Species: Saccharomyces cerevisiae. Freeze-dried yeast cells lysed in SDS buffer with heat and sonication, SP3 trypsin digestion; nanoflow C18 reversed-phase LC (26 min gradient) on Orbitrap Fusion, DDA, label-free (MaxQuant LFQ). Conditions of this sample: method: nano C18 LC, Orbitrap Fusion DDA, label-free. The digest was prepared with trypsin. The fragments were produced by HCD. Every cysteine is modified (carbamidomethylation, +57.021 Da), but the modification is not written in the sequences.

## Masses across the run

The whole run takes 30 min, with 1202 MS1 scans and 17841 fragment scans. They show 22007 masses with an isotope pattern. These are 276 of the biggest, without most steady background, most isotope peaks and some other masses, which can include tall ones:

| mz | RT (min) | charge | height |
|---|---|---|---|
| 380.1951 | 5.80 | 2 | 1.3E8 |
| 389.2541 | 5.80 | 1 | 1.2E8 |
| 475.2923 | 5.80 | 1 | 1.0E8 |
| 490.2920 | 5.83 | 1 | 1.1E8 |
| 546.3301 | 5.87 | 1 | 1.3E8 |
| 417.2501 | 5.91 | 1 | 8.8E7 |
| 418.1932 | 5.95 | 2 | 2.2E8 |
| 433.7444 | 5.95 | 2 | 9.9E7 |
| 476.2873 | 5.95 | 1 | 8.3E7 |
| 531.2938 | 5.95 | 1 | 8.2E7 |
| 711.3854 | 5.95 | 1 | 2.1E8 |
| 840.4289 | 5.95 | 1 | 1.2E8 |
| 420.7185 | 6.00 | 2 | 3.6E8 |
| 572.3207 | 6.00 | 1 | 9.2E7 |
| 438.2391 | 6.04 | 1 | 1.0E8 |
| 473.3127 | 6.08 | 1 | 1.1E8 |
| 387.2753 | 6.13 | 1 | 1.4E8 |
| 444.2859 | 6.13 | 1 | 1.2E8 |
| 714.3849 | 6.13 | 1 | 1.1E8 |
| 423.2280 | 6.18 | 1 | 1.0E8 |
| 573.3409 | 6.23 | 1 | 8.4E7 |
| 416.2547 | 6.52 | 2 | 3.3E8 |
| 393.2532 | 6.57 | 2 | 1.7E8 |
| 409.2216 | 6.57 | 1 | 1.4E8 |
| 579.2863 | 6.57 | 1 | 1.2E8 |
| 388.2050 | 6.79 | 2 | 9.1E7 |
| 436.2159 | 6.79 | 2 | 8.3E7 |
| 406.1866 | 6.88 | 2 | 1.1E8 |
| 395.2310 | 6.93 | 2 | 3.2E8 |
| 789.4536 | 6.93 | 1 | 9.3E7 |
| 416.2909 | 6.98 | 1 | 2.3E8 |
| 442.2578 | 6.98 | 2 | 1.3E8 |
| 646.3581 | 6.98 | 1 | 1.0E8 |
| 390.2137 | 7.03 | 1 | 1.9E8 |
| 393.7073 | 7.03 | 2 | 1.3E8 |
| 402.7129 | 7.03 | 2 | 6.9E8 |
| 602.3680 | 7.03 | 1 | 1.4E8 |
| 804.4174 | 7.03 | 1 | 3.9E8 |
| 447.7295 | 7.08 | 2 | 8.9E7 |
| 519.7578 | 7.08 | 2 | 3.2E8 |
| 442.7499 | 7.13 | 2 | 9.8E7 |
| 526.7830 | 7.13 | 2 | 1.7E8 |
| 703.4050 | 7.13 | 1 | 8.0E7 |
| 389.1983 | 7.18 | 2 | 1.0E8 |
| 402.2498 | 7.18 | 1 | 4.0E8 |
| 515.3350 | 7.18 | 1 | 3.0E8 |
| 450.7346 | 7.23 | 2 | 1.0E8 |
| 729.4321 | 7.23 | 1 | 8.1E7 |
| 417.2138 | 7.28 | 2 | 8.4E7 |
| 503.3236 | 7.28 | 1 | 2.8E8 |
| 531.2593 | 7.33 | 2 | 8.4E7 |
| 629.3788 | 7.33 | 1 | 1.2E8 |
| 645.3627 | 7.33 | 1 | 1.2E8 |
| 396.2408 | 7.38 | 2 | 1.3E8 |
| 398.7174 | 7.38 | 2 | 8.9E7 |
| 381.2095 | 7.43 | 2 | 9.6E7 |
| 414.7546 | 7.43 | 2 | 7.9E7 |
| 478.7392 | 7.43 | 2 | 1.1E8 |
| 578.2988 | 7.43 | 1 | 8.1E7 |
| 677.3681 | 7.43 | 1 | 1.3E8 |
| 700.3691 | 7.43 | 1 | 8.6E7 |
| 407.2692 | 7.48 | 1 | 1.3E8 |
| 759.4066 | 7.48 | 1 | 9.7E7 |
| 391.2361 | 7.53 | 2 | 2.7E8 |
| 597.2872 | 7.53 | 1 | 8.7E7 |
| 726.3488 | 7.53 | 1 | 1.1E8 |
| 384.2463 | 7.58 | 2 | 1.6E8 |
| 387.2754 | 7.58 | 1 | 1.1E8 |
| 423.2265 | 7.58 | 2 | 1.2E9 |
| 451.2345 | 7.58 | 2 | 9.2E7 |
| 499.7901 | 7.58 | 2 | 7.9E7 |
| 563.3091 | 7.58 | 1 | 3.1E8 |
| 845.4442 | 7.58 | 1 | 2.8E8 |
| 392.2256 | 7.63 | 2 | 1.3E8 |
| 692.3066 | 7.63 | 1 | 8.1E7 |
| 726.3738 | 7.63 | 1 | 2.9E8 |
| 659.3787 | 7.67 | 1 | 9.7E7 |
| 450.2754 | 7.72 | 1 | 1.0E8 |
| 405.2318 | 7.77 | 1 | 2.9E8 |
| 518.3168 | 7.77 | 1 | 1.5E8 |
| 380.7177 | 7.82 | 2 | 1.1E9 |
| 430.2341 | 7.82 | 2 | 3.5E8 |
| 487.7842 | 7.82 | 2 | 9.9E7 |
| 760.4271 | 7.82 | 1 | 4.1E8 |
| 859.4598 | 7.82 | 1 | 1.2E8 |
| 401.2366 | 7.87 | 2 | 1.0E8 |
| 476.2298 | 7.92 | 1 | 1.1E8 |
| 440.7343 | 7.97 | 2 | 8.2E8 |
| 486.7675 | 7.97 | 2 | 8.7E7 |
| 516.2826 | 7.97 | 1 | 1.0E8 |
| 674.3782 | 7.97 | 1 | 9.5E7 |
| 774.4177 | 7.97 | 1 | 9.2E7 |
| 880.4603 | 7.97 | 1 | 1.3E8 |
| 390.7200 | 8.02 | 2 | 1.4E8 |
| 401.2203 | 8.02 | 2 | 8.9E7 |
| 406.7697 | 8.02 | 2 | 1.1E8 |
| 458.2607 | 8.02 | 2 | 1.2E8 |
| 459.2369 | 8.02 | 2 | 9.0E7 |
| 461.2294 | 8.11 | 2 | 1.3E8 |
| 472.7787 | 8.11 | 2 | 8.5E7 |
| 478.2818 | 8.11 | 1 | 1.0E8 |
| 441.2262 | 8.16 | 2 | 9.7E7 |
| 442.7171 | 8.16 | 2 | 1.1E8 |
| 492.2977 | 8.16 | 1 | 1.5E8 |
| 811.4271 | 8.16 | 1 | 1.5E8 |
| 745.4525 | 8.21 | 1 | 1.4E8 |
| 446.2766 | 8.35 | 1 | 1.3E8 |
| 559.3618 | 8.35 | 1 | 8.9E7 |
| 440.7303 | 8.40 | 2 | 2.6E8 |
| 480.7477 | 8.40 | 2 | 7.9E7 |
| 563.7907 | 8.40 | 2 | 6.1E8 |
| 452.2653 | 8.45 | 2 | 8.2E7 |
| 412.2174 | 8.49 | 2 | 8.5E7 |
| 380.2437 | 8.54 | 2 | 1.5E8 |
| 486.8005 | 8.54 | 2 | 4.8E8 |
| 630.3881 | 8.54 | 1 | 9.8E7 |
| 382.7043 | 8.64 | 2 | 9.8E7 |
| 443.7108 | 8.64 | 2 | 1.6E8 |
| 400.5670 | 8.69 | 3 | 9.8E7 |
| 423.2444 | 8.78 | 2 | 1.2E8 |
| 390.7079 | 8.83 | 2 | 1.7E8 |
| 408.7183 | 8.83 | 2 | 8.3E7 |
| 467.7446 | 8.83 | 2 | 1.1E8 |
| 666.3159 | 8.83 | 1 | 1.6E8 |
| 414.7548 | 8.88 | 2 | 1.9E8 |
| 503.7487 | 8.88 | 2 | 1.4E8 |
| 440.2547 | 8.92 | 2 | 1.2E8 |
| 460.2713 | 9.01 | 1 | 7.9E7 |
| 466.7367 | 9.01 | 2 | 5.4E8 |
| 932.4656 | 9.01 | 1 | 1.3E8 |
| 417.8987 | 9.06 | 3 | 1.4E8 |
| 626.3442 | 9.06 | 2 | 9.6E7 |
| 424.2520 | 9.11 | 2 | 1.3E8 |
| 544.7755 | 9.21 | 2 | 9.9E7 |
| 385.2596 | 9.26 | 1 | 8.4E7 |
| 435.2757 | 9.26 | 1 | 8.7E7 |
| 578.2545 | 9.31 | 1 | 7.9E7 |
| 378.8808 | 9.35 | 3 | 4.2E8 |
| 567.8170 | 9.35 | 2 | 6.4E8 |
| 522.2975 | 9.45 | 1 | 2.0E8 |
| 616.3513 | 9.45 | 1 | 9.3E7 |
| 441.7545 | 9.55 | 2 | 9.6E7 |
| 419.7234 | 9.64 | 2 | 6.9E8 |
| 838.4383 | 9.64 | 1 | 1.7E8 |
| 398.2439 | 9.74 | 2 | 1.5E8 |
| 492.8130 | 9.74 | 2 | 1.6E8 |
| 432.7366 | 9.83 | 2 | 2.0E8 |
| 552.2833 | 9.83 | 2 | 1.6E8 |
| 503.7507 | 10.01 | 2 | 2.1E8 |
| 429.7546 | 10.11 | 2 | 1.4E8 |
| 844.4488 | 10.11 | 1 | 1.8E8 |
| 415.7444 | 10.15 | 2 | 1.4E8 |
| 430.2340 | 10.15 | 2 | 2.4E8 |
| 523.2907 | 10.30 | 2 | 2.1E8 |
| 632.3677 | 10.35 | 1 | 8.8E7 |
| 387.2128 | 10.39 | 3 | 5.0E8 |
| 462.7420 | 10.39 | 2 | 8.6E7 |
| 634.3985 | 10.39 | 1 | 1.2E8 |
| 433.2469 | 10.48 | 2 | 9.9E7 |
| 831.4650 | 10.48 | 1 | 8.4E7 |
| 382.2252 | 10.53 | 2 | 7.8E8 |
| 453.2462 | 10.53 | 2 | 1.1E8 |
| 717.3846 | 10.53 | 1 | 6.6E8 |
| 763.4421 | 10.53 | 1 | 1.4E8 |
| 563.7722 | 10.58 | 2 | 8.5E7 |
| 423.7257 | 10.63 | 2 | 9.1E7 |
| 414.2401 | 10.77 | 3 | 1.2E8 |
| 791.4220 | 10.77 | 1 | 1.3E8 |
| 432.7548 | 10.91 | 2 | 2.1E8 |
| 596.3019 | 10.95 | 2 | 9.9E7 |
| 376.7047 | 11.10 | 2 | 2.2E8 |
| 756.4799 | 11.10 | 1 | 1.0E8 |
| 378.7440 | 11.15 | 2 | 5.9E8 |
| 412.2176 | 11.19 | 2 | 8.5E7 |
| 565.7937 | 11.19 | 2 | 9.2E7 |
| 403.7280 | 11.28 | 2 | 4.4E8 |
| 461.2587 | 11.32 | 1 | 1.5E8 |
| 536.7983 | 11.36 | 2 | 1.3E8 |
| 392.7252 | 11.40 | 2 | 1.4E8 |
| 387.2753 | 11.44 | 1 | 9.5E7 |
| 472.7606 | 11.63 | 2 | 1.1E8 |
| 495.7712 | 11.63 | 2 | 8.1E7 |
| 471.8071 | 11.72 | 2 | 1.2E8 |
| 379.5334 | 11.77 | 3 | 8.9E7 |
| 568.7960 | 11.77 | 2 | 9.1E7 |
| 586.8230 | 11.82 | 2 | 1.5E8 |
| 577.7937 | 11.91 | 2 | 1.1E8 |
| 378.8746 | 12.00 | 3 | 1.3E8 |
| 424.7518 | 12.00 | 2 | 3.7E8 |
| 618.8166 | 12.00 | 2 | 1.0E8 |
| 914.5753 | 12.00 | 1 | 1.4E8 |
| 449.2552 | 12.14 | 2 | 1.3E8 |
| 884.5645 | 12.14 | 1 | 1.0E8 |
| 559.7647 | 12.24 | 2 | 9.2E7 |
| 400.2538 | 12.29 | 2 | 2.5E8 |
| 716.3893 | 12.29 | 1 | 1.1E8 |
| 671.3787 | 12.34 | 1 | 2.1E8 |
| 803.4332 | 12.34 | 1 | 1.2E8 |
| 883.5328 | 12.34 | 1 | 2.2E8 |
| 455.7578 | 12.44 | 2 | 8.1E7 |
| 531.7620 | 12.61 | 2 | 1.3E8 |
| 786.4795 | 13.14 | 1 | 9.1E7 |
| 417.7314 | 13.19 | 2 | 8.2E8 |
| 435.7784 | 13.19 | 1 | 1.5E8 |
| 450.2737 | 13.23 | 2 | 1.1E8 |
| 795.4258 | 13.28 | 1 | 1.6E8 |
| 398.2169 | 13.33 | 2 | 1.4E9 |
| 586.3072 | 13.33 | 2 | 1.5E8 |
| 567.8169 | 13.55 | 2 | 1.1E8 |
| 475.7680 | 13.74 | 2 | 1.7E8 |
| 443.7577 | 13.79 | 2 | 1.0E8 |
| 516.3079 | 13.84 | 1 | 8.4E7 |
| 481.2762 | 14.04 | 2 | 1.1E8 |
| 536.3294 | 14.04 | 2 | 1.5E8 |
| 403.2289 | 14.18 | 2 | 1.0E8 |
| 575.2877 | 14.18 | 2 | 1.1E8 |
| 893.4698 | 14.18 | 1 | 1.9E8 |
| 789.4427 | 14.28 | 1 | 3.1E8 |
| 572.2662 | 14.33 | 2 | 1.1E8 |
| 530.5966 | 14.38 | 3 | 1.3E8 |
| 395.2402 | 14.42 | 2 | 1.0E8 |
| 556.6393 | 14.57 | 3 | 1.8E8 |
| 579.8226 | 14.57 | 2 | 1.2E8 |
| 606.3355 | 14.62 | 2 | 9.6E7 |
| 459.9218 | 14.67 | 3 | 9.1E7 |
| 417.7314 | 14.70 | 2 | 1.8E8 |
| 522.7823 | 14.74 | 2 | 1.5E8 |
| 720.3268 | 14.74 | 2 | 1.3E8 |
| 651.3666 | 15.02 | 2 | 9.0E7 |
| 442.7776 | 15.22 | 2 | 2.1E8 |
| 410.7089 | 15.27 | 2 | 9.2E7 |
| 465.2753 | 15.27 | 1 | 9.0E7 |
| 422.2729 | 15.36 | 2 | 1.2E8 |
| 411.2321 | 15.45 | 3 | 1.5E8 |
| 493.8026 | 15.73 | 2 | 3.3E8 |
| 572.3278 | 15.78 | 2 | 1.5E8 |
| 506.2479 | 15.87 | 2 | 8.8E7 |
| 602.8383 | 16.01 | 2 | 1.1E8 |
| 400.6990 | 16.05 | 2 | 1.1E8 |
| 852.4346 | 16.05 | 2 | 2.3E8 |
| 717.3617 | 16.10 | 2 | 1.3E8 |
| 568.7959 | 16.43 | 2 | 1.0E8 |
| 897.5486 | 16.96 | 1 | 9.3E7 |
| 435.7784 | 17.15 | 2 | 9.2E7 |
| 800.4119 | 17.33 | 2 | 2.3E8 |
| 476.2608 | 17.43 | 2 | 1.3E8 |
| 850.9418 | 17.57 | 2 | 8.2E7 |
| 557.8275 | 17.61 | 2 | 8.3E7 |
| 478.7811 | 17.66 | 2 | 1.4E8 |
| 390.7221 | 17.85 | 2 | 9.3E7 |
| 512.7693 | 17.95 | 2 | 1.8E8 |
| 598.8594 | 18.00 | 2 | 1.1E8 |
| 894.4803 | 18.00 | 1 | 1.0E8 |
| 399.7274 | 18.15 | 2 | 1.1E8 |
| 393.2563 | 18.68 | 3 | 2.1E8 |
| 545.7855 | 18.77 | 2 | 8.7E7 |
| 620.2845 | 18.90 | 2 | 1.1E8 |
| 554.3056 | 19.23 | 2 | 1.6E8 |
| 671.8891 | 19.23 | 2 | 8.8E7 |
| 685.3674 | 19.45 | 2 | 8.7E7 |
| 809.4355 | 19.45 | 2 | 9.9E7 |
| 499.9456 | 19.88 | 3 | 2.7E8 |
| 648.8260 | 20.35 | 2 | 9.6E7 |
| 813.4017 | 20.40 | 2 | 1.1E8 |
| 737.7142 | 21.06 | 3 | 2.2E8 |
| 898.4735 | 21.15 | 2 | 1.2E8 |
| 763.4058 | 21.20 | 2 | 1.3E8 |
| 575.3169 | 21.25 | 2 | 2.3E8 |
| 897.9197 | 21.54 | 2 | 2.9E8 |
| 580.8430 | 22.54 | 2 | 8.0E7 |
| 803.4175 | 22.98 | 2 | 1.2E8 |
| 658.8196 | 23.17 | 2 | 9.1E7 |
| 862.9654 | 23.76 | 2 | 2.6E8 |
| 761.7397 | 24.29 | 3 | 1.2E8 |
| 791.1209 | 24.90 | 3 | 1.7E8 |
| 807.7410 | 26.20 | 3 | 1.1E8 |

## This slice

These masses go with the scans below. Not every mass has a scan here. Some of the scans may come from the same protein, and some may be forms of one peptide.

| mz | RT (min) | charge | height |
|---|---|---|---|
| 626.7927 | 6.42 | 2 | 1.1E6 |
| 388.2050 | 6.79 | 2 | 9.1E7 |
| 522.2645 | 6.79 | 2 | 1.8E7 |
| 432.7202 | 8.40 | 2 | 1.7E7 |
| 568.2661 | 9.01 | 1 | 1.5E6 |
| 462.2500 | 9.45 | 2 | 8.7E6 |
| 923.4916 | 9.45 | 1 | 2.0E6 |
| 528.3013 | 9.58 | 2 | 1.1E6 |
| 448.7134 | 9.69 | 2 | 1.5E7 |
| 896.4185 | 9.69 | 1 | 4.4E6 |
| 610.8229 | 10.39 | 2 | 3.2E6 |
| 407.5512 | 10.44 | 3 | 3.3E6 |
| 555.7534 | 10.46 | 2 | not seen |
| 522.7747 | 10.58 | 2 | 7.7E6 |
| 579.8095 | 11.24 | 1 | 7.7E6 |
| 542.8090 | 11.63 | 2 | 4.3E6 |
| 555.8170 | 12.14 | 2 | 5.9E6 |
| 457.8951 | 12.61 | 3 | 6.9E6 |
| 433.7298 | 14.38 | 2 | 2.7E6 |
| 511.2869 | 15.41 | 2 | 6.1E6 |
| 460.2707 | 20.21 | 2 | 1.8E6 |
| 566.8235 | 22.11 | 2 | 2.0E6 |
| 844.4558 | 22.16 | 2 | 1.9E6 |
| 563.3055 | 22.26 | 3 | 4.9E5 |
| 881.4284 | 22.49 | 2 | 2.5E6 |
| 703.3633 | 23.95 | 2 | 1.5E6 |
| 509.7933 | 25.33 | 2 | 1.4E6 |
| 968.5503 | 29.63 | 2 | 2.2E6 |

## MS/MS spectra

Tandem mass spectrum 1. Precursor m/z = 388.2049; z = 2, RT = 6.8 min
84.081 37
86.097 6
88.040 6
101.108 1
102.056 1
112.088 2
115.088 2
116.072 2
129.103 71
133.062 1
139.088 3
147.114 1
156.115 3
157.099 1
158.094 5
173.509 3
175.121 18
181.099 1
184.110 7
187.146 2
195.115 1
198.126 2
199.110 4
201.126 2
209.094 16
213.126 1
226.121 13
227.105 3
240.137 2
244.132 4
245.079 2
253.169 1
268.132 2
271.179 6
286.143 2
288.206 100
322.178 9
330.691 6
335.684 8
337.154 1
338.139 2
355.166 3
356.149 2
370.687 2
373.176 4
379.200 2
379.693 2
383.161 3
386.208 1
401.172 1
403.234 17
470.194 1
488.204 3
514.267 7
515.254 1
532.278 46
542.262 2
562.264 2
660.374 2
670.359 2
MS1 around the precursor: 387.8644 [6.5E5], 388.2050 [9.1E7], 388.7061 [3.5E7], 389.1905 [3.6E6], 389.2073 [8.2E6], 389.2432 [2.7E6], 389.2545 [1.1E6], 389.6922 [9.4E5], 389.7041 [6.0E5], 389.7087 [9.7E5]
Putative peptide: ISGDDIR
Probability correct: 0.35
Fragment assignments:
175.121  y1
288.206  y2
403.234  y3
201.126  b2
373.176  b4
488.204  b5
158.094  y1-NH3
271.179  y2-NH3
386.208  y3-NH3
240.137  b3-H2O
355.166  b4-H2O
470.194  b5-H2O
379.200  precursor-H2O++
379.693  precursor-NH3++
401.172  int GDDI
86.097  L/I immonium
88.040  D immonium
112.088  R-NH3 immonium

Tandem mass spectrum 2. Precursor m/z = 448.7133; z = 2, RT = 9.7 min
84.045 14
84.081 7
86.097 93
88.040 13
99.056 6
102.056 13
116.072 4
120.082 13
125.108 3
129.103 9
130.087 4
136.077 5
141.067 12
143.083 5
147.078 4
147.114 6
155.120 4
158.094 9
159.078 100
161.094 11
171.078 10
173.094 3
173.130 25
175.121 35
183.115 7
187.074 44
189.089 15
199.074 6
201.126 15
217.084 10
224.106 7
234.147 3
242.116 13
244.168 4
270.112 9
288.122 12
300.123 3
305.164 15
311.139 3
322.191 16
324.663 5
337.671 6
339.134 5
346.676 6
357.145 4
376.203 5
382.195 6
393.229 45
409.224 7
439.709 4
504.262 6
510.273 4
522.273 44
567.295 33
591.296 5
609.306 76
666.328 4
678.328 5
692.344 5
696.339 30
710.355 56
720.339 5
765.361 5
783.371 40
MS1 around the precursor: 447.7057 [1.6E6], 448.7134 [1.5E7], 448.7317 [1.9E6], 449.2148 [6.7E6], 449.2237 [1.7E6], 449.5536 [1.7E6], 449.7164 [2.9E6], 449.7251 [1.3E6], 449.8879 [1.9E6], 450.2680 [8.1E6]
Putative peptide: DATSEAFR
Probability correct: 0.99
Fragment assignments:
175.121  y1
322.191  y2
393.229  y3
522.273  y4
609.306  y5
710.355  y6
187.074  b2
288.122  b3
158.094  y1-NH3
305.164  y2-NH3
376.203  y3-NH3
504.262  y4-H2O
591.296  y5-H2O
692.344  y6-H2O
346.676  y6-H2O++
382.195  y7-H2O++
270.112  b3-H2O
357.145  b4-H2O
88.040  a1
159.078  a2
439.709  precursor-H2O++
161.094  int TS-CO
171.078  int TS-H2O
173.094  int AT
189.089  int TS
199.074  int SE-H2O
217.084  int SE
84.045  E-H2O immonium
102.056  E immonium
120.082  F immonium

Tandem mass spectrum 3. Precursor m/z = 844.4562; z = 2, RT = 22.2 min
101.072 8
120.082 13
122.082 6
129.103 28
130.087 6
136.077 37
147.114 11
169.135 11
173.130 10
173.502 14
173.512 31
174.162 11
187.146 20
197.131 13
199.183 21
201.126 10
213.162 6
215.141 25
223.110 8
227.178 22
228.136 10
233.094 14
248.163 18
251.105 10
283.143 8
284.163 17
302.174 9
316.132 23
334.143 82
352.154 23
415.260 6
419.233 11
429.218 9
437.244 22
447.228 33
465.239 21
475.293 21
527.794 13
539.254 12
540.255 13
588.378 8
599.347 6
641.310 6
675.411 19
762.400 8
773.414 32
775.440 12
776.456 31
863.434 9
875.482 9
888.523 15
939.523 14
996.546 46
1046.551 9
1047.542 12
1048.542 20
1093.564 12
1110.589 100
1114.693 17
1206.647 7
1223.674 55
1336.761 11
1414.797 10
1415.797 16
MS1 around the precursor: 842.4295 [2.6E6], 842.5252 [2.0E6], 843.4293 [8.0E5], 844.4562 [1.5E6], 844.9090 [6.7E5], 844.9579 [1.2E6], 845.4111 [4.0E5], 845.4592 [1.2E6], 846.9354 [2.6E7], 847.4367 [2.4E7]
Putative peptide: YSTLINGYTSLNITK
Probability correct: 0.99
Fragment assignments:
147.114  y1
248.163  y2
475.293  y4
588.378  y5
675.411  y6
776.456  y7
939.523  y8
996.546  y9
1110.589  y10
1223.674  y11
1336.761  y12
251.105  b2
352.154  b3
465.239  b4
129.103  y1-H2O
130.087  y1-NH3
1093.564  y10-NH3
1206.647  y11-NH3
233.094  b2-H2O
334.143  b3-H2O
447.228  b4-H2O
223.110  a2
437.244  a4
173.130  int SL-CO
187.146  int TL-CO
197.131  int TL-H2O
199.183  int LI-CO
201.126  int SL
215.141  int TL
227.178  int LI
228.136  int IN
284.163  int STL-H2O
302.174  int STL
415.260  int STLI
136.077  Y immonium

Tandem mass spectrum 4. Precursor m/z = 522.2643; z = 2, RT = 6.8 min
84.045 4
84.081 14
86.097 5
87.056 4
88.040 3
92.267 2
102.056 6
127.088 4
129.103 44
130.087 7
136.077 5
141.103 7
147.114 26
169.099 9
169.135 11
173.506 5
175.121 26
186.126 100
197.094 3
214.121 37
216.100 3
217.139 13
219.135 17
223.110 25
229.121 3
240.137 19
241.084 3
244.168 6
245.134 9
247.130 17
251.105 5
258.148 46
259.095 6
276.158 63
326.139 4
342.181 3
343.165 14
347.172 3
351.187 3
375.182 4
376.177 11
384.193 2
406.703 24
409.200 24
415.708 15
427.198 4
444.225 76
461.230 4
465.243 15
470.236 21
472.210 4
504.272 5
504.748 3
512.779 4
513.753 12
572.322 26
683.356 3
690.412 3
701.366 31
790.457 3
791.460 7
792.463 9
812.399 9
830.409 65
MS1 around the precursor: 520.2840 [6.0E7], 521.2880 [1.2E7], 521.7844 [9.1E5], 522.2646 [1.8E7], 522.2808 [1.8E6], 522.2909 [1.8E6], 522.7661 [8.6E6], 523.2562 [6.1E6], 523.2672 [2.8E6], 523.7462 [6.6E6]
Putative peptide: NVEEKPGDR
Probability correct: 0.99
Fragment assignments:
175.121  y1
347.172  y3
444.225  y4
572.322  y5
701.366  y6
351.187  y6++
830.409  y7
415.708  y7++
465.243  y8++
214.121  b2
343.165  b3
472.210  b4
427.198  y4-NH3
683.356  y6-H2O
342.181  y6-H2O++
812.399  y7-H2O
406.703  y7-H2O++
197.094  b2-NH3
326.139  b3-NH3
87.056  a1
186.126  a2
513.753  precursor-NH3++
229.121  int VE
240.137  int EK-H2O
241.084  int EE-H2O
258.148  int EK
259.095  int EE
84.045  E-H2O immonium
84.081  K-NH3 immonium
88.040  D immonium
102.056  E immonium

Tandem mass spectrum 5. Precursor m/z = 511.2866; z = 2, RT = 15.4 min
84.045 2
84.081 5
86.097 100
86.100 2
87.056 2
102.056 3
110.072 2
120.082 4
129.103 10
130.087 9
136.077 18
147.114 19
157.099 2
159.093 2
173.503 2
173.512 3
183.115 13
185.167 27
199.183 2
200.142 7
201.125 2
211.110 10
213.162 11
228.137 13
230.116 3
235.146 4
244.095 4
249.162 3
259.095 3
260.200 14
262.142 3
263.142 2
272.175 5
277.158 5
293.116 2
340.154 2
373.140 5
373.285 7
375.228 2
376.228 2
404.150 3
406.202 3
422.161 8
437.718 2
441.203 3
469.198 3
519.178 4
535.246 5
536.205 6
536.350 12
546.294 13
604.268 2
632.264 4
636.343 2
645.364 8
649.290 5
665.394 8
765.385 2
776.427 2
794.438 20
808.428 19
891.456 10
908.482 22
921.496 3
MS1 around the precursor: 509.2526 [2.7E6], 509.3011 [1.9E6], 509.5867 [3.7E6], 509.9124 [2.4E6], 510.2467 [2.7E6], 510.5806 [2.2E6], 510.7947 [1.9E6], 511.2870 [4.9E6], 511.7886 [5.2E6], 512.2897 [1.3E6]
Putative peptide: LNEEYLIK
Probability correct: 0.99
Fragment assignments:
147.114  y1
260.200  y2
373.285  y3
536.350  y4
665.394  y5
794.438  y6
908.482  y7
228.137  b2
649.290  b5
129.103  y1-H2O
130.087  y1-NH3
776.427  y6-H2O
891.456  y7-NH3
211.110  b2-NH3
340.154  b3-NH3
469.198  b4-NH3
632.264  b5-NH3
200.142  a2
244.095  int NE
249.162  int YL-CO
259.095  int EE
277.158  int YL
293.116  int EY
373.140  int NEE
404.150  int EEY-H2O
406.202  int EYL
422.161  int EEY
535.246  int EEYL
536.205  int NEEY
84.045  E-H2O immonium
84.081  K-NH3 immonium
86.097  L/I immonium
87.056  N immonium
102.056  E immonium
136.077  Y immonium

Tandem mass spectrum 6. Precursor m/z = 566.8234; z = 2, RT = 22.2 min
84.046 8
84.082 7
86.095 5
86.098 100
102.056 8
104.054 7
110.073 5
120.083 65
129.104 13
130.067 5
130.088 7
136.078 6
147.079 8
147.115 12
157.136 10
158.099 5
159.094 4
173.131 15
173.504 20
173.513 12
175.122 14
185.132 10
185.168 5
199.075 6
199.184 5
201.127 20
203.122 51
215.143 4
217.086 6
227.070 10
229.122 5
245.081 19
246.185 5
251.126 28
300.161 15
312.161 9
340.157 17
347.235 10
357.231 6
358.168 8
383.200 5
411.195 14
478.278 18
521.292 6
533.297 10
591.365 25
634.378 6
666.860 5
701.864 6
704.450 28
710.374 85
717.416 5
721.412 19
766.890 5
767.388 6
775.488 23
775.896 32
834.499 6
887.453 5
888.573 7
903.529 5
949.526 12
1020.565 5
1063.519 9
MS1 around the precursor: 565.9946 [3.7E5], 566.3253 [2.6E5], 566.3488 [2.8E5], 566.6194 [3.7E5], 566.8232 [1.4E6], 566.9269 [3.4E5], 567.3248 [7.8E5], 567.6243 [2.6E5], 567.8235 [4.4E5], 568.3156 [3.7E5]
Putative peptide: EDLALIMTVK
Probability correct: 0.99
Fragment assignments:
147.115  y1
246.185  y2
347.235  y3
478.278  y4
591.365  y5
704.450  y6
775.488  y7
888.573  y8
245.081  b2
358.168  b3
129.104  y1-H2O
130.088  y1-NH3
227.070  b2-H2O
340.157  b3-H2O
411.195  b4-H2O
102.056  a1
217.086  a2
300.161  int DLA
84.046  E-H2O immonium
84.082  K-NH3 immonium
86.098  L/I immonium
104.054  M immonium

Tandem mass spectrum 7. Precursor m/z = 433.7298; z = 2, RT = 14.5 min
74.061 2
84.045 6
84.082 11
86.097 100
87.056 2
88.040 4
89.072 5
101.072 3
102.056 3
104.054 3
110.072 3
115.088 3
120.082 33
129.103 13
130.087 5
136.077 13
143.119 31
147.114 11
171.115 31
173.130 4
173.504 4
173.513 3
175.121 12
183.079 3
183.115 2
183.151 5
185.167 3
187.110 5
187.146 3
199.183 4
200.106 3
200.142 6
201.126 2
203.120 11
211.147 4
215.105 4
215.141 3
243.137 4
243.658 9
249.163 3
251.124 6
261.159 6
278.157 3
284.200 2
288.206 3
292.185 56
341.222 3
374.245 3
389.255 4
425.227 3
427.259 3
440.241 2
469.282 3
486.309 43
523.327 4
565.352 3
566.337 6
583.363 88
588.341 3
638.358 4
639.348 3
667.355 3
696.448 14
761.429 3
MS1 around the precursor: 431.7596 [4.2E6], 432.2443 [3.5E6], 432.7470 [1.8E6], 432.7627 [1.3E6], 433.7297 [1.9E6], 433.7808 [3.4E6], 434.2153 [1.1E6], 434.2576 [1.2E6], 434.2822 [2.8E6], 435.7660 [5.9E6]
Putative peptide: AQIEFMK
Probability correct: 0.85
Fragment assignments:
147.114  y1
278.157  y2
425.227  y3
667.355  y5
200.106  b2
129.103  y1-H2O
130.087  y1-NH3
183.079  b2-NH3
84.045  E-H2O immonium
84.082  K-NH3 immonium
86.097  L/I immonium
101.072  Q immonium
102.056  E immonium
104.054  M immonium
120.082  F immonium

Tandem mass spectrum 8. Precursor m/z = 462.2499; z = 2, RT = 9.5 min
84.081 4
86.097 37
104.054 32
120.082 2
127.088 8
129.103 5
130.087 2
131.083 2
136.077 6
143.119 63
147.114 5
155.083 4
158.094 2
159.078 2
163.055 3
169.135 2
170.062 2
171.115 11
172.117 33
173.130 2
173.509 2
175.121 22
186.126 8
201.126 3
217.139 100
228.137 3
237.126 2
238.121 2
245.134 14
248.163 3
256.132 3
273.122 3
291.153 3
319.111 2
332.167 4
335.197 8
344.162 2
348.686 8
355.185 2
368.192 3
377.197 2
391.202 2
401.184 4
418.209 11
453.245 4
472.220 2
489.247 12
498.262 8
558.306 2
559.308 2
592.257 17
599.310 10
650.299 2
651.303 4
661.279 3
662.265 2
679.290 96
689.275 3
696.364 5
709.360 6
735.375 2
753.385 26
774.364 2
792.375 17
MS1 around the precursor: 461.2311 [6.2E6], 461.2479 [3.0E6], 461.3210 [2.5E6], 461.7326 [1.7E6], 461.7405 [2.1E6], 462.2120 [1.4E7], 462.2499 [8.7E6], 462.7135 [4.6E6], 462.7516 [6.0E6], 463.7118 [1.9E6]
Putative peptide: GIGPTYSTK
Probability correct: 0.99
Fragment assignments:
147.114  y1
248.163  y2
335.197  y3
498.262  y4
599.310  y5
696.364  y6
348.686  y6++
753.385  y7
377.197  y7++
171.115  b2
228.137  b3
129.103  y1-H2O
130.087  y1-NH3
291.153  y5-H2O++
735.375  y7-H2O
368.192  y7-H2O++
143.119  a2
453.245  precursor-H2O++
238.121  int GPT-H2O
256.132  int GPT
84.081  K-NH3 immonium
86.097  L/I immonium
136.077  Y immonium

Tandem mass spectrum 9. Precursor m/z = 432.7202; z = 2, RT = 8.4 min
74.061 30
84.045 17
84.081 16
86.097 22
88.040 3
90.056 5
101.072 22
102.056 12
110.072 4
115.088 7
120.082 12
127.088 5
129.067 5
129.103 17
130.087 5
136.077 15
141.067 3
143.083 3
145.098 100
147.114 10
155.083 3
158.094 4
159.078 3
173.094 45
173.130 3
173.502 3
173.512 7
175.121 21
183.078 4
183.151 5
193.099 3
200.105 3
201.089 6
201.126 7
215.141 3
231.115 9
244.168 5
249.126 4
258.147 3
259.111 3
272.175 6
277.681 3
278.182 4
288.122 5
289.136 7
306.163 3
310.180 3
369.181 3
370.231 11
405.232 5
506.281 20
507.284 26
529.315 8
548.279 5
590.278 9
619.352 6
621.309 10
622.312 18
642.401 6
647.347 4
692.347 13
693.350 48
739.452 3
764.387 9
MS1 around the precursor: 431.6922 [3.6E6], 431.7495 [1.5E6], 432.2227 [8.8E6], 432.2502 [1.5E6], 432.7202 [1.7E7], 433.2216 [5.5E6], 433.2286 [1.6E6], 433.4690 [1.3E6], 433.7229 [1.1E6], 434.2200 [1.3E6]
Putative peptide: TAADTVMR
Probability correct: 0.99
Fragment assignments:
175.121  y1
306.163  y2
405.232  y3
506.281  y4
621.309  y5
692.347  y6
173.094  b2
158.094  y1-NH3
289.136  y2-NH3
155.083  b2-H2O
74.061  a1
145.098  a2
288.122  int ADT
88.040  D immonium

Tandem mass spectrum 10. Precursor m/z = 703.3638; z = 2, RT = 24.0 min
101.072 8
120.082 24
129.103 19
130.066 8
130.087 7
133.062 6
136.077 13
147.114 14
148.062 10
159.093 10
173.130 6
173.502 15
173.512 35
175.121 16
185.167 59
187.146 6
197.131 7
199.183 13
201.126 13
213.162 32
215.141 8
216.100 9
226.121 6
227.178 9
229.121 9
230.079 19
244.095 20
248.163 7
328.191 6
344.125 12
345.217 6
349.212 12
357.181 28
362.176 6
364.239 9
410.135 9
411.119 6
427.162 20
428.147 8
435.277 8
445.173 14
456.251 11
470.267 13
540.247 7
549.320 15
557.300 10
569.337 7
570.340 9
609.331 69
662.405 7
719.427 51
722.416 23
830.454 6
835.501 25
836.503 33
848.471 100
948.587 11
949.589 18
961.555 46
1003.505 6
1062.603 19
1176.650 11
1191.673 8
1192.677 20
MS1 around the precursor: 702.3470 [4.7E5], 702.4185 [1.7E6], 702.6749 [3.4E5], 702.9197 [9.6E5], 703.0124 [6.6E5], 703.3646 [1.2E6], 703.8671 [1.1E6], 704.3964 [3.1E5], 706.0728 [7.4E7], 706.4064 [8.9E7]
Putative peptide: N(+0.98)NNTIEGLNFIR
Probability correct: 0.50
Competing matches: NN(+0.98)NTIEGLNFIR (confidence 0.50)
Positional isomers that this scan does not fully resolve.
Fragment assignments, taking the likeliest candidate:
175.121  y1
435.277  y3
549.320  y4
662.405  y5
719.427  y6
848.471  y7
961.555  y8
1062.603  y9
1176.650  y10
230.079  b2
344.125  b3
445.173  b4
830.454  y7-H2O
427.162  b4-H2O
428.147  b4-NH3
540.247  b5-H2O
120.082  F immonium

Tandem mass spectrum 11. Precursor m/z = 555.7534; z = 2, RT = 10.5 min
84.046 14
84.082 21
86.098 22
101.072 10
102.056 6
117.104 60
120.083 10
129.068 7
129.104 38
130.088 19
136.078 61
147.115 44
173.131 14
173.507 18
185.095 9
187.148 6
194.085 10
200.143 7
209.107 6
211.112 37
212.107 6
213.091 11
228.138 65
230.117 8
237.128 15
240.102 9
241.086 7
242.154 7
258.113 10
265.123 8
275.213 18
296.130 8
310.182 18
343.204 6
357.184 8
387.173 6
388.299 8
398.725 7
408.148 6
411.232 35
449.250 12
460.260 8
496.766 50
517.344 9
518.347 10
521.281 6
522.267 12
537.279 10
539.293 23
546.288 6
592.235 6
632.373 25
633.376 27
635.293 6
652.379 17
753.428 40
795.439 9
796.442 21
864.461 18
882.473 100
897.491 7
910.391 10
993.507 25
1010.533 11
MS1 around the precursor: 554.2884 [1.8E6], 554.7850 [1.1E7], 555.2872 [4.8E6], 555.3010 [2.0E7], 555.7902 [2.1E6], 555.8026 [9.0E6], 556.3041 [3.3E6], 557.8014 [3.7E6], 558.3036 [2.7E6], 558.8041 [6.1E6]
Putative peptide: unidentified

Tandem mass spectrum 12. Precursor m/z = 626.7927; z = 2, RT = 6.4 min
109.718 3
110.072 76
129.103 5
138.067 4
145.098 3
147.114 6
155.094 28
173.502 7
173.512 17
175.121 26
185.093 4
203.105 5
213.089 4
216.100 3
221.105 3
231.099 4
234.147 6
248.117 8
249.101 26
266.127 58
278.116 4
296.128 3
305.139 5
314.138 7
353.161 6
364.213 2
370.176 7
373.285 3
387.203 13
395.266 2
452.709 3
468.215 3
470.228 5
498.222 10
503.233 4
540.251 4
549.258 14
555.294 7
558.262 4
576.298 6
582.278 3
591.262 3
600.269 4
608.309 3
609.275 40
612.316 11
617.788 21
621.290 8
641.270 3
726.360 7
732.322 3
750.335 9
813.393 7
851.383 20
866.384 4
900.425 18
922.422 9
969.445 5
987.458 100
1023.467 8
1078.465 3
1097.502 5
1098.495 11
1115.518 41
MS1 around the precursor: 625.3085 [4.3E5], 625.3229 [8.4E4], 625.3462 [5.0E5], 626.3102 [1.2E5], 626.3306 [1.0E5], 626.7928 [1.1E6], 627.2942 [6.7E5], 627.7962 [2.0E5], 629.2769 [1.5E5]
Putative peptide: HQSSSNGPAPDR
Probability correct: 0.99
Fragment assignments:
175.121  y1
387.203  y3
555.294  y5
612.316  y6
726.360  y7
813.393  y8
900.425  y9
987.458  y10
1115.518  y11
558.262  y11++
266.127  b2
353.161  b3
641.270  b6
866.384  b9
1078.465  b11
370.176  y3-NH3
969.445  y10-H2O
1097.502  y11-H2O
1098.495  y11-NH3
549.258  y11-H2O++
248.117  b2-H2O
249.101  b2-NH3
617.788  precursor-H2O++
185.093  int PD-CO
213.089  int PD
216.100  int QS
110.072  H immonium

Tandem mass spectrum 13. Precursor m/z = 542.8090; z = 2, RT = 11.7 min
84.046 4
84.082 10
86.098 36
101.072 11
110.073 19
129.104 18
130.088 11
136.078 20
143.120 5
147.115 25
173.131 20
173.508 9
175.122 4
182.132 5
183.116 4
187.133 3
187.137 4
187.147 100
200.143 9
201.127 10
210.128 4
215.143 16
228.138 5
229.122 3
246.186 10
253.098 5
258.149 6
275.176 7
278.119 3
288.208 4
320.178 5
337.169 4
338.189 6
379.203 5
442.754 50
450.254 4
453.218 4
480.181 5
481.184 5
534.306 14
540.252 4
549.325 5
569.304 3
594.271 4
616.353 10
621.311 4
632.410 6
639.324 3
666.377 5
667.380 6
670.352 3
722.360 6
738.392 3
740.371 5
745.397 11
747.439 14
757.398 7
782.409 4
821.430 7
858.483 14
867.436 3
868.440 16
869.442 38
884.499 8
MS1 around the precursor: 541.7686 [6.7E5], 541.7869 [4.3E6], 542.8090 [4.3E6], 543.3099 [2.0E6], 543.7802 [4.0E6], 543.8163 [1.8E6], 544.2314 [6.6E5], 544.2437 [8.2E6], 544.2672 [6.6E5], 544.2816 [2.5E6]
Putative peptide: SLHDSLSVVK
Probability correct: 0.99
Fragment assignments:
147.115  y1
246.186  y2
632.410  y6
747.439  y7
884.499  y8
442.754  y8++
201.127  b2
338.189  b3
453.218  b4
540.252  b5
740.371  b7
129.104  y1-H2O
130.088  y1-NH3
183.116  b2-H2O
320.178  b3-H2O
722.360  b7-H2O
821.430  b8-H2O
173.131  a2
84.082  K-NH3 immonium
86.098  L/I immonium
110.073  H immonium

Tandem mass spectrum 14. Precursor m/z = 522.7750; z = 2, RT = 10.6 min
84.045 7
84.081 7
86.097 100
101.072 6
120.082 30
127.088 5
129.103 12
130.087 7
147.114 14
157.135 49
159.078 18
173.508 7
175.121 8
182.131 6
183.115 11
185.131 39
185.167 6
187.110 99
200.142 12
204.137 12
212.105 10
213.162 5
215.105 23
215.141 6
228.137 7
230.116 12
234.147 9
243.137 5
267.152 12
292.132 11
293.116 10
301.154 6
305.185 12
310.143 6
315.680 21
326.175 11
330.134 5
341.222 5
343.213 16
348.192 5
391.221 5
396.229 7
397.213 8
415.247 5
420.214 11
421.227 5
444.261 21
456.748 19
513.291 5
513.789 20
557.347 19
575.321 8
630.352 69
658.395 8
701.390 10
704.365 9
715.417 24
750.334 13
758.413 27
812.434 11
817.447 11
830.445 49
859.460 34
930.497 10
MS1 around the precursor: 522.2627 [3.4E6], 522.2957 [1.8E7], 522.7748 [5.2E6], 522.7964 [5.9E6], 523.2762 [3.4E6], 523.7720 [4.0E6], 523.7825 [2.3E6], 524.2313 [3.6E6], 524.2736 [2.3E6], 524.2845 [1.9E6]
Putative peptide: DVDGTLTPAR
Probability correct: 0.99
Fragment assignments:
175.121  y1
343.213  y3
444.261  y4
557.347  y5
658.395  y6
715.417  y7
830.445  y8
215.105  b2
330.134  b3
812.434  y8-H2O
456.748  y9-NH3++
187.110  a2
86.097  L/I immonium

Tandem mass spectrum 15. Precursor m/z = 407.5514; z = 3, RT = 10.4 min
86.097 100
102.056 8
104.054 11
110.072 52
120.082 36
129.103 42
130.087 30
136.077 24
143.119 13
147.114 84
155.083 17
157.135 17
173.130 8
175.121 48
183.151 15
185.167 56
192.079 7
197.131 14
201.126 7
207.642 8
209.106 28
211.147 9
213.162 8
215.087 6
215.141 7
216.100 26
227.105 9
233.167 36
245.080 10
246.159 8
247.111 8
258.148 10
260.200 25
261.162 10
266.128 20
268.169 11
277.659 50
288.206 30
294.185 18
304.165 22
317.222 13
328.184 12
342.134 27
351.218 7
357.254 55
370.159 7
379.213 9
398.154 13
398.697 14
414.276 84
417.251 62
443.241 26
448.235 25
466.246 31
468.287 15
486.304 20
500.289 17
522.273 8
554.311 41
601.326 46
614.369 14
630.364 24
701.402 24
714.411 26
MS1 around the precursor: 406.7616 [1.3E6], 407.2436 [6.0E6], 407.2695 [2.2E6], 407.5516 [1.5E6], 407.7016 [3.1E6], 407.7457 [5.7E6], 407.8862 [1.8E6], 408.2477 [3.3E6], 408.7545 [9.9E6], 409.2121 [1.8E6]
Putative peptide: AHGLSPEDPGLK
Probability correct: 0.99
Fragment assignments:
147.114  y1
260.200  y2
317.222  y3
414.276  y4
207.642  y4++
209.106  b2
266.128  b3
379.213  b4
466.246  b5
129.103  y1-H2O
130.087  y1-NH3
448.235  b5-H2O
351.218  a4
258.148  int GLS
268.169  int PGL
342.134  int PED
86.097  L/I immonium
102.056  E immonium
110.072  H immonium

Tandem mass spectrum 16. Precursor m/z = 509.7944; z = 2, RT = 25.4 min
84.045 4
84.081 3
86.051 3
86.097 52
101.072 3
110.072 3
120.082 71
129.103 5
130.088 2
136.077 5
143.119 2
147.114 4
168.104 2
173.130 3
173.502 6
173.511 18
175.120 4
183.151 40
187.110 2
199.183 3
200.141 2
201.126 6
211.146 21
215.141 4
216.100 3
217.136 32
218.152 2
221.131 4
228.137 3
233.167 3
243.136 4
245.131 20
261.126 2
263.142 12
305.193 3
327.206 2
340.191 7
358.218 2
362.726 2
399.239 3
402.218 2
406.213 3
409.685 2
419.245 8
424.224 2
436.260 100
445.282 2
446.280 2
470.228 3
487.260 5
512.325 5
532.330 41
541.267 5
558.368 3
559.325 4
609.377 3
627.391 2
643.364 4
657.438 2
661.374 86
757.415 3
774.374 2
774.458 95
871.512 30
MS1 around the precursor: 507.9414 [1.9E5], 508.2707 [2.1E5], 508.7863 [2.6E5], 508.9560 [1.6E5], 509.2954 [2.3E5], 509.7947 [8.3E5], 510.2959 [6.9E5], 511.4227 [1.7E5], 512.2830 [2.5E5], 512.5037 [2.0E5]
Putative peptide: FPLEIRPF
Probability correct: 0.99
Fragment assignments:
263.142  y2
419.245  y3
532.330  y4
661.374  y5
774.458  y6
871.512  y7
436.260  y7++
245.131  b2
358.218  b3
487.260  b4
402.218  y3-NH3
643.364  y5-H2O
217.136  a2
183.151  int PL-CO
211.146  int PL
215.141  int LE-CO
243.136  int LE
340.191  int PLE
399.239  int EIR
512.325  int LEIR
609.377  int PLEIR
84.045  E-H2O immonium
86.097  L/I immonium
120.082  F immonium

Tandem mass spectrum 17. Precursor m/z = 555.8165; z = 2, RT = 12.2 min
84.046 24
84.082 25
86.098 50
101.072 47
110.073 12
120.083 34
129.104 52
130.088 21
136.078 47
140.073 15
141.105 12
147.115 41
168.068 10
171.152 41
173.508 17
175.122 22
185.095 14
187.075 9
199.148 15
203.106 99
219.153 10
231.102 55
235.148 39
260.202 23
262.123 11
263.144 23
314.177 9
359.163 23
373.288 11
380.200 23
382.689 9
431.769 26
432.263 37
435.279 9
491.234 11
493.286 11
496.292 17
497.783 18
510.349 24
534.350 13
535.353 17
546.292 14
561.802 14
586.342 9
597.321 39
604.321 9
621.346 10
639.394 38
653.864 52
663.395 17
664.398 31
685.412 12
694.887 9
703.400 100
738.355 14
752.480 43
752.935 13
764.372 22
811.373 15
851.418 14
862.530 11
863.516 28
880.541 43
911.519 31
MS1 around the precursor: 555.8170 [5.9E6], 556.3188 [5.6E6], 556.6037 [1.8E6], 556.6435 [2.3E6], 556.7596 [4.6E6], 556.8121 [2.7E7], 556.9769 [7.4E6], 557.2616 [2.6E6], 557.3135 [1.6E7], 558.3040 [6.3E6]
Putative peptide: TEQIEHILK
Probability correct: 0.99
Fragment assignments:
147.115  y1
260.202  y2
373.288  y3
510.349  y4
639.394  y5
752.480  y6
880.541  y7
231.102  b2
359.163  b3
738.355  b6
129.104  y1-H2O
130.088  y1-NH3
862.530  y7-H2O
863.516  y7-NH3
431.769  y7-H2O++
432.263  y7-NH3++
496.292  y8-H2O++
203.106  a2
380.200  int IEH
493.286  int IEHI
84.046  E-H2O immonium
84.082  K-NH3 immonium
86.098  L/I immonium
101.072  Q immonium
110.073  H immonium

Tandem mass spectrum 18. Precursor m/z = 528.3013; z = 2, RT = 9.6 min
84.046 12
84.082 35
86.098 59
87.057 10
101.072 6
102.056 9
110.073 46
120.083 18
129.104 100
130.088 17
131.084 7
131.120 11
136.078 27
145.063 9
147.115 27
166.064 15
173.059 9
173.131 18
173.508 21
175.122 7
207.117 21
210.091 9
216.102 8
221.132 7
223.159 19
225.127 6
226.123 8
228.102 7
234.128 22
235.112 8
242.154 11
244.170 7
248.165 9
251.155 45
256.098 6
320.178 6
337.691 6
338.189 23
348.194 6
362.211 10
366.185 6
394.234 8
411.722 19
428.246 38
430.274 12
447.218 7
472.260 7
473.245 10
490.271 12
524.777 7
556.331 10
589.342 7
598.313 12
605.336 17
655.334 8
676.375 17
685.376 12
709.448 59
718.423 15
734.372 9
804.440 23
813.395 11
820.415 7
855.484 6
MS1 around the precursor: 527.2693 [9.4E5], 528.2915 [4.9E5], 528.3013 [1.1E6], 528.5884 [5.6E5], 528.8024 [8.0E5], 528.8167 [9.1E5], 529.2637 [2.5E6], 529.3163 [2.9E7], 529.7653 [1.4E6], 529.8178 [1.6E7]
Putative peptide: SIHITGVSNK
Probability correct: 0.99
Fragment assignments:
147.115  y1
348.194  y3
605.336  y6
718.423  y7
855.484  y8
428.246  y8++
338.189  b3
129.104  y1-H2O
130.088  y1-NH3
320.178  b3-H2O
173.131  a2
84.082  K-NH3 immonium
86.098  L/I immonium
87.057  N immonium
110.073  H immonium

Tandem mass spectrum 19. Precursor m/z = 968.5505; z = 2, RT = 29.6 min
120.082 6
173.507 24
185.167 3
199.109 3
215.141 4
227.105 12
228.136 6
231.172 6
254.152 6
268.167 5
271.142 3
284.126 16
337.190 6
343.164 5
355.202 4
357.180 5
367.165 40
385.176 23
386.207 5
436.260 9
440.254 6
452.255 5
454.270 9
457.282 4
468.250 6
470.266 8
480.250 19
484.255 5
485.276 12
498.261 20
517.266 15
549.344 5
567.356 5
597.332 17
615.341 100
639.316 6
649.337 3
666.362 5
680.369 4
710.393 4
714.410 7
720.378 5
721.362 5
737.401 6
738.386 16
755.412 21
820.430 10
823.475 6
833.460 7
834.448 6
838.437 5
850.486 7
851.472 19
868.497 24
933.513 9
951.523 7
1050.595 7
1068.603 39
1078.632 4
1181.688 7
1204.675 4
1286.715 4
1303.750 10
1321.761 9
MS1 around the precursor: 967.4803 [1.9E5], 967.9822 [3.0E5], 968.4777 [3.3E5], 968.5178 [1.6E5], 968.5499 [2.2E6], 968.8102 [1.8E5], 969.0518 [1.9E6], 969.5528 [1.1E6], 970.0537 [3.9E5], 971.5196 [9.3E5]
Putative peptide: ASLNVGNVLPLGSVPEGTIV
Probability correct: 0.90
Fragment assignments:
231.172  y2
615.341  y6
714.410  y7
1068.603  y11
1181.688  y12
386.207  b4
485.276  b5
755.412  b8
868.497  b9
1078.632  b11
1321.761  b14
597.332  y6-H2O
1050.595  y11-H2O
254.152  b3-H2O
468.250  b5-NH3
639.316  b7-NH3
737.401  b8-H2O
738.386  b8-NH3
850.486  b9-H2O
851.472  b9-NH3
1204.675  b13-H2O
1303.750  b14-H2O
457.282  a5
199.109  int PE-CO
215.141  int TI
227.105  int PE
228.136  int LN
268.167  int PLG
271.142  int NVG
284.126  int PEG
355.202  int PLGS
385.176  int PEGT
454.270  int PLGSV
498.261  int PEGTI

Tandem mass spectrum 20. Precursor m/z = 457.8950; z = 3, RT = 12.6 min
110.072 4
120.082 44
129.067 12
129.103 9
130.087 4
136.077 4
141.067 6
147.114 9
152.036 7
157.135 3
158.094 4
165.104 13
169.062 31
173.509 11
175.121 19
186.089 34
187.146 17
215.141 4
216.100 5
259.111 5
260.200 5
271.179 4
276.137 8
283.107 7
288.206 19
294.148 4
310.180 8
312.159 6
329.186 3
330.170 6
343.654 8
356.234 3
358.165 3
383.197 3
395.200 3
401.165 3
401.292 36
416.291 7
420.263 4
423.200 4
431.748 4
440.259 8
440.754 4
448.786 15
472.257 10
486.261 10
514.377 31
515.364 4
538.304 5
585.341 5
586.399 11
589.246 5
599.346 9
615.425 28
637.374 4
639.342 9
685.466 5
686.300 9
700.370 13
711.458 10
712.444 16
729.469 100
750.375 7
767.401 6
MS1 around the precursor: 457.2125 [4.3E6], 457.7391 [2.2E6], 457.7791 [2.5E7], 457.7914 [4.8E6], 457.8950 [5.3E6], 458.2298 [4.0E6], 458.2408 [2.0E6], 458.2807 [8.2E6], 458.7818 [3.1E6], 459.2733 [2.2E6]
Putative peptide: KLEDLSPSTHNM
Probability correct: 0.80
Fragment assignments:
401.165  y3
589.246  y5
686.300  y6
343.654  y6++
486.261  b4
599.346  b5
110.072  H immonium

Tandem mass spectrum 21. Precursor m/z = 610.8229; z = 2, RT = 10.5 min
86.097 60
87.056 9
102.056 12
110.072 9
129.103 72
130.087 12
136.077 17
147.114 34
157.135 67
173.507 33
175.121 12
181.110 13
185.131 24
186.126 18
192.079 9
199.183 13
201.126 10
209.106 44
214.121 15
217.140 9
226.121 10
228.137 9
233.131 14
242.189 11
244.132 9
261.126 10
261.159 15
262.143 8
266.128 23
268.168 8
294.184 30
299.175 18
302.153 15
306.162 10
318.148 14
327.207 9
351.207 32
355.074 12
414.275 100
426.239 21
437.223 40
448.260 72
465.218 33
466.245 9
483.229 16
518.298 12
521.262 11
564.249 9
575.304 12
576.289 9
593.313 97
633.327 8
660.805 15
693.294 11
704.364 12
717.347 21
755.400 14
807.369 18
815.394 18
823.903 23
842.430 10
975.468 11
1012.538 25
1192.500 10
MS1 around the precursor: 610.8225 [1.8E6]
Same neutral mass as scan 15, at another charge and at about the same time. Recurring here: scan 15's b2, b3, b5, y1 and y4.
Putative peptide: AHGLSPEDPGLK
Probability correct: 0.99
Fragment assignments:
147.114  y1
414.275  y4
755.400  y7
842.430  y8
1012.538  y10
575.304  y11++
209.106  b2
266.128  b3
466.245  b5
807.369  b8
129.103  y1-H2O
130.087  y1-NH3
242.189  y2-H2O
181.110  a2
268.168  int PGL
86.097  L/I immonium
102.056  E immonium
110.072  H immonium

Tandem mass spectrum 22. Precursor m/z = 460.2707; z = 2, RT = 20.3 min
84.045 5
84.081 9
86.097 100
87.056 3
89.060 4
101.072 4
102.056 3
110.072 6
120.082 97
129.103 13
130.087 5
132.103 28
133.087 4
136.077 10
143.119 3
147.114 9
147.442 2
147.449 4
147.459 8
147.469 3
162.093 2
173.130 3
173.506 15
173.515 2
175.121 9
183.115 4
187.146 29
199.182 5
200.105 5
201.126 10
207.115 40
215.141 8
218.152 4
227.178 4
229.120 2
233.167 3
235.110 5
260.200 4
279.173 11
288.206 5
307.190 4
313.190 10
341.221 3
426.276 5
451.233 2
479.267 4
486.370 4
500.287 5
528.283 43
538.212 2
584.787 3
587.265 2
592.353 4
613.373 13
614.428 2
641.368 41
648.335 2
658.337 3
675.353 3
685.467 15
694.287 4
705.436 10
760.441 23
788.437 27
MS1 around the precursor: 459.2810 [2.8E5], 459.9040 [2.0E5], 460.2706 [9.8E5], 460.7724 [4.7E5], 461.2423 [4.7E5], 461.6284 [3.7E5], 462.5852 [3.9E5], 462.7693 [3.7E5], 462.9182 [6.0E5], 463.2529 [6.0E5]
Putative peptide: LREEIFI
Probability correct: 0.65
Fragment assignments:
132.103  y1
279.173  y2
528.283  b4
641.368  b5
788.437  b6
500.287  a4
613.373  a5
760.441  a6
84.045  E-H2O immonium
86.097  L/I immonium
102.056  E immonium
120.082  F immonium

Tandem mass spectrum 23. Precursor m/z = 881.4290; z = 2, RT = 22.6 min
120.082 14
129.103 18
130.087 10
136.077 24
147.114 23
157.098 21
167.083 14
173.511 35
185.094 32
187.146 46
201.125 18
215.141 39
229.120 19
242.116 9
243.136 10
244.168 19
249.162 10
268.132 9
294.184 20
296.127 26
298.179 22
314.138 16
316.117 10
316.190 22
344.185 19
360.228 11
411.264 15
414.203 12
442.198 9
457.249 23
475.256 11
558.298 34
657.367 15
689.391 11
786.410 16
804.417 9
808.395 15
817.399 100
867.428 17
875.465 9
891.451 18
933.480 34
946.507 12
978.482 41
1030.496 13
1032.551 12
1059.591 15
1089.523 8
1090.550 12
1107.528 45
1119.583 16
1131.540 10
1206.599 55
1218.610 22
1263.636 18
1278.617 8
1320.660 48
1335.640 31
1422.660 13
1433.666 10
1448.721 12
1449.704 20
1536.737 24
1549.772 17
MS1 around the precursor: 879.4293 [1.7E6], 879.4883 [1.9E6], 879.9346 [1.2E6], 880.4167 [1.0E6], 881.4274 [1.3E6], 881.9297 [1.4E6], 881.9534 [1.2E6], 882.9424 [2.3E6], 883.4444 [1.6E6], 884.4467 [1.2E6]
Putative peptide: GAPSEGGSSVFEVTYFK
Probability correct: 0.99
Fragment assignments:
147.114  y1
294.184  y2
457.249  y3
558.298  y4
657.367  y5
786.410  y6
933.480  y7
1032.551  y8
1119.583  y9
1263.636  y11
1320.660  y12
1449.704  y13
1536.737  y14
817.399  y15++
442.198  b5
129.103  y1-H2O
130.087  y1-NH3
808.395  y15-H2O++
414.203  a5
296.127  int PSE-H2O
314.138  int PSE
475.256  int VFEV
120.082  F immonium
136.077  Y immonium

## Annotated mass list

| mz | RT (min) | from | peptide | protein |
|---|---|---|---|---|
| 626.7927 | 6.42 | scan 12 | HQSSSNGPAPDR | ACC1 |
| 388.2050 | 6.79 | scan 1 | ISGDDIR (only a guess) | TCP1, if the peptide is right |
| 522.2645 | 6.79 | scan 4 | NVEEKPGDR | RPL2B |
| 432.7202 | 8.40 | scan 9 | TAADTVMR | ASN2 |
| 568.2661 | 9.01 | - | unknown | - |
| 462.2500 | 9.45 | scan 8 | GIGPTYSTK | ADE12 |
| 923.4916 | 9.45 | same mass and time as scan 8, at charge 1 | GIGPTYSTK | ADE12 |
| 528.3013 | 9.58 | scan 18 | SIHITGVSNK | URA2 |
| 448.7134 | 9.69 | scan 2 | DATSEAFR | TRP5 |
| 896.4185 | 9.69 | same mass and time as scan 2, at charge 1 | DATSEAFR | TRP5 |
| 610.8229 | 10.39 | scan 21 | AHGLSPEDPGLK | DPS1 |
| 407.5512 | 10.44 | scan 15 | AHGLSPEDPGLK | DPS1 |
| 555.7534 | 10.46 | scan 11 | unknown | - |
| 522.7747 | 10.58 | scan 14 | DVDGTLTPAR | SEC53 |
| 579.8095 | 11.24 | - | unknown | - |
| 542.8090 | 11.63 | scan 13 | SLHDSLSVVK | TCP1 |
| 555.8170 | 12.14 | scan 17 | TEQIEHILK | ACC1 |
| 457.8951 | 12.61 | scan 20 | KLEDLSPSTHNM (uncertain) | HYP2, if the peptide is right |
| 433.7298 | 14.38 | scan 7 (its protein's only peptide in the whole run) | AQIEFMK | MCM6 (rests on one peptide) |
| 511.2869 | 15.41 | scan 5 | LNEEYLIK | ACC1 |
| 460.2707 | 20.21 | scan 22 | LREEIFI (uncertain) | RPL2B, if the peptide is right |
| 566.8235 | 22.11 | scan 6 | EDLALIMTVK | URA2 |
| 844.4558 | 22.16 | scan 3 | YSTLINGYTSLNITK | ADE12 |
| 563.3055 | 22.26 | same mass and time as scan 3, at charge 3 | YSTLINGYTSLNITK | ADE12 |
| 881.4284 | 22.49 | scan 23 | GAPSEGGSSVFEVTYFK | DPS1 |
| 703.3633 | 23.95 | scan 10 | N(+0.98)NNTIEGLNFIR (site uncertain) | HRI1 |
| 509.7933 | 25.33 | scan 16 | FPLEIRPF | DPS1 |
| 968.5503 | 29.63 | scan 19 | ASLNVGNVLPLGSVPEGTIV | RPL2B |

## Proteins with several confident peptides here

- Scans 3 and 8: 2 peptides of Adenylosuccinate synthetase (ADE12, P80210). These scans cover residues 137-145 and 323-337 of its 433 residues.
- Scans 4 and 19: 2 peptides of Large ribosomal subunit protein uL2B (RPL2B, P0CX46). These scans cover residues 94-113 and 115-123 of its 254 residues. Scan 22 may belong here too.
- Scans 5, 12 and 17: 3 peptides of Acetyl-CoA carboxylase (ACC1, Q00955). These scans cover residues 1041-1049, 1200-1211 and 2130-2137 of its 2233 residues.
- Scans 6 and 18: 2 peptides of Multifunctional protein URA2 (URA2, P07259). These scans cover residues 1651-1670 of its 2214 residues.
- Scans 15, 16, 21 and 23: 3 peptides of Aspartate--tRNA ligase, cytoplasmic (DPS1, P04802). These scans cover residues 277-293, 448-455 and 498-509 of its 557 residues.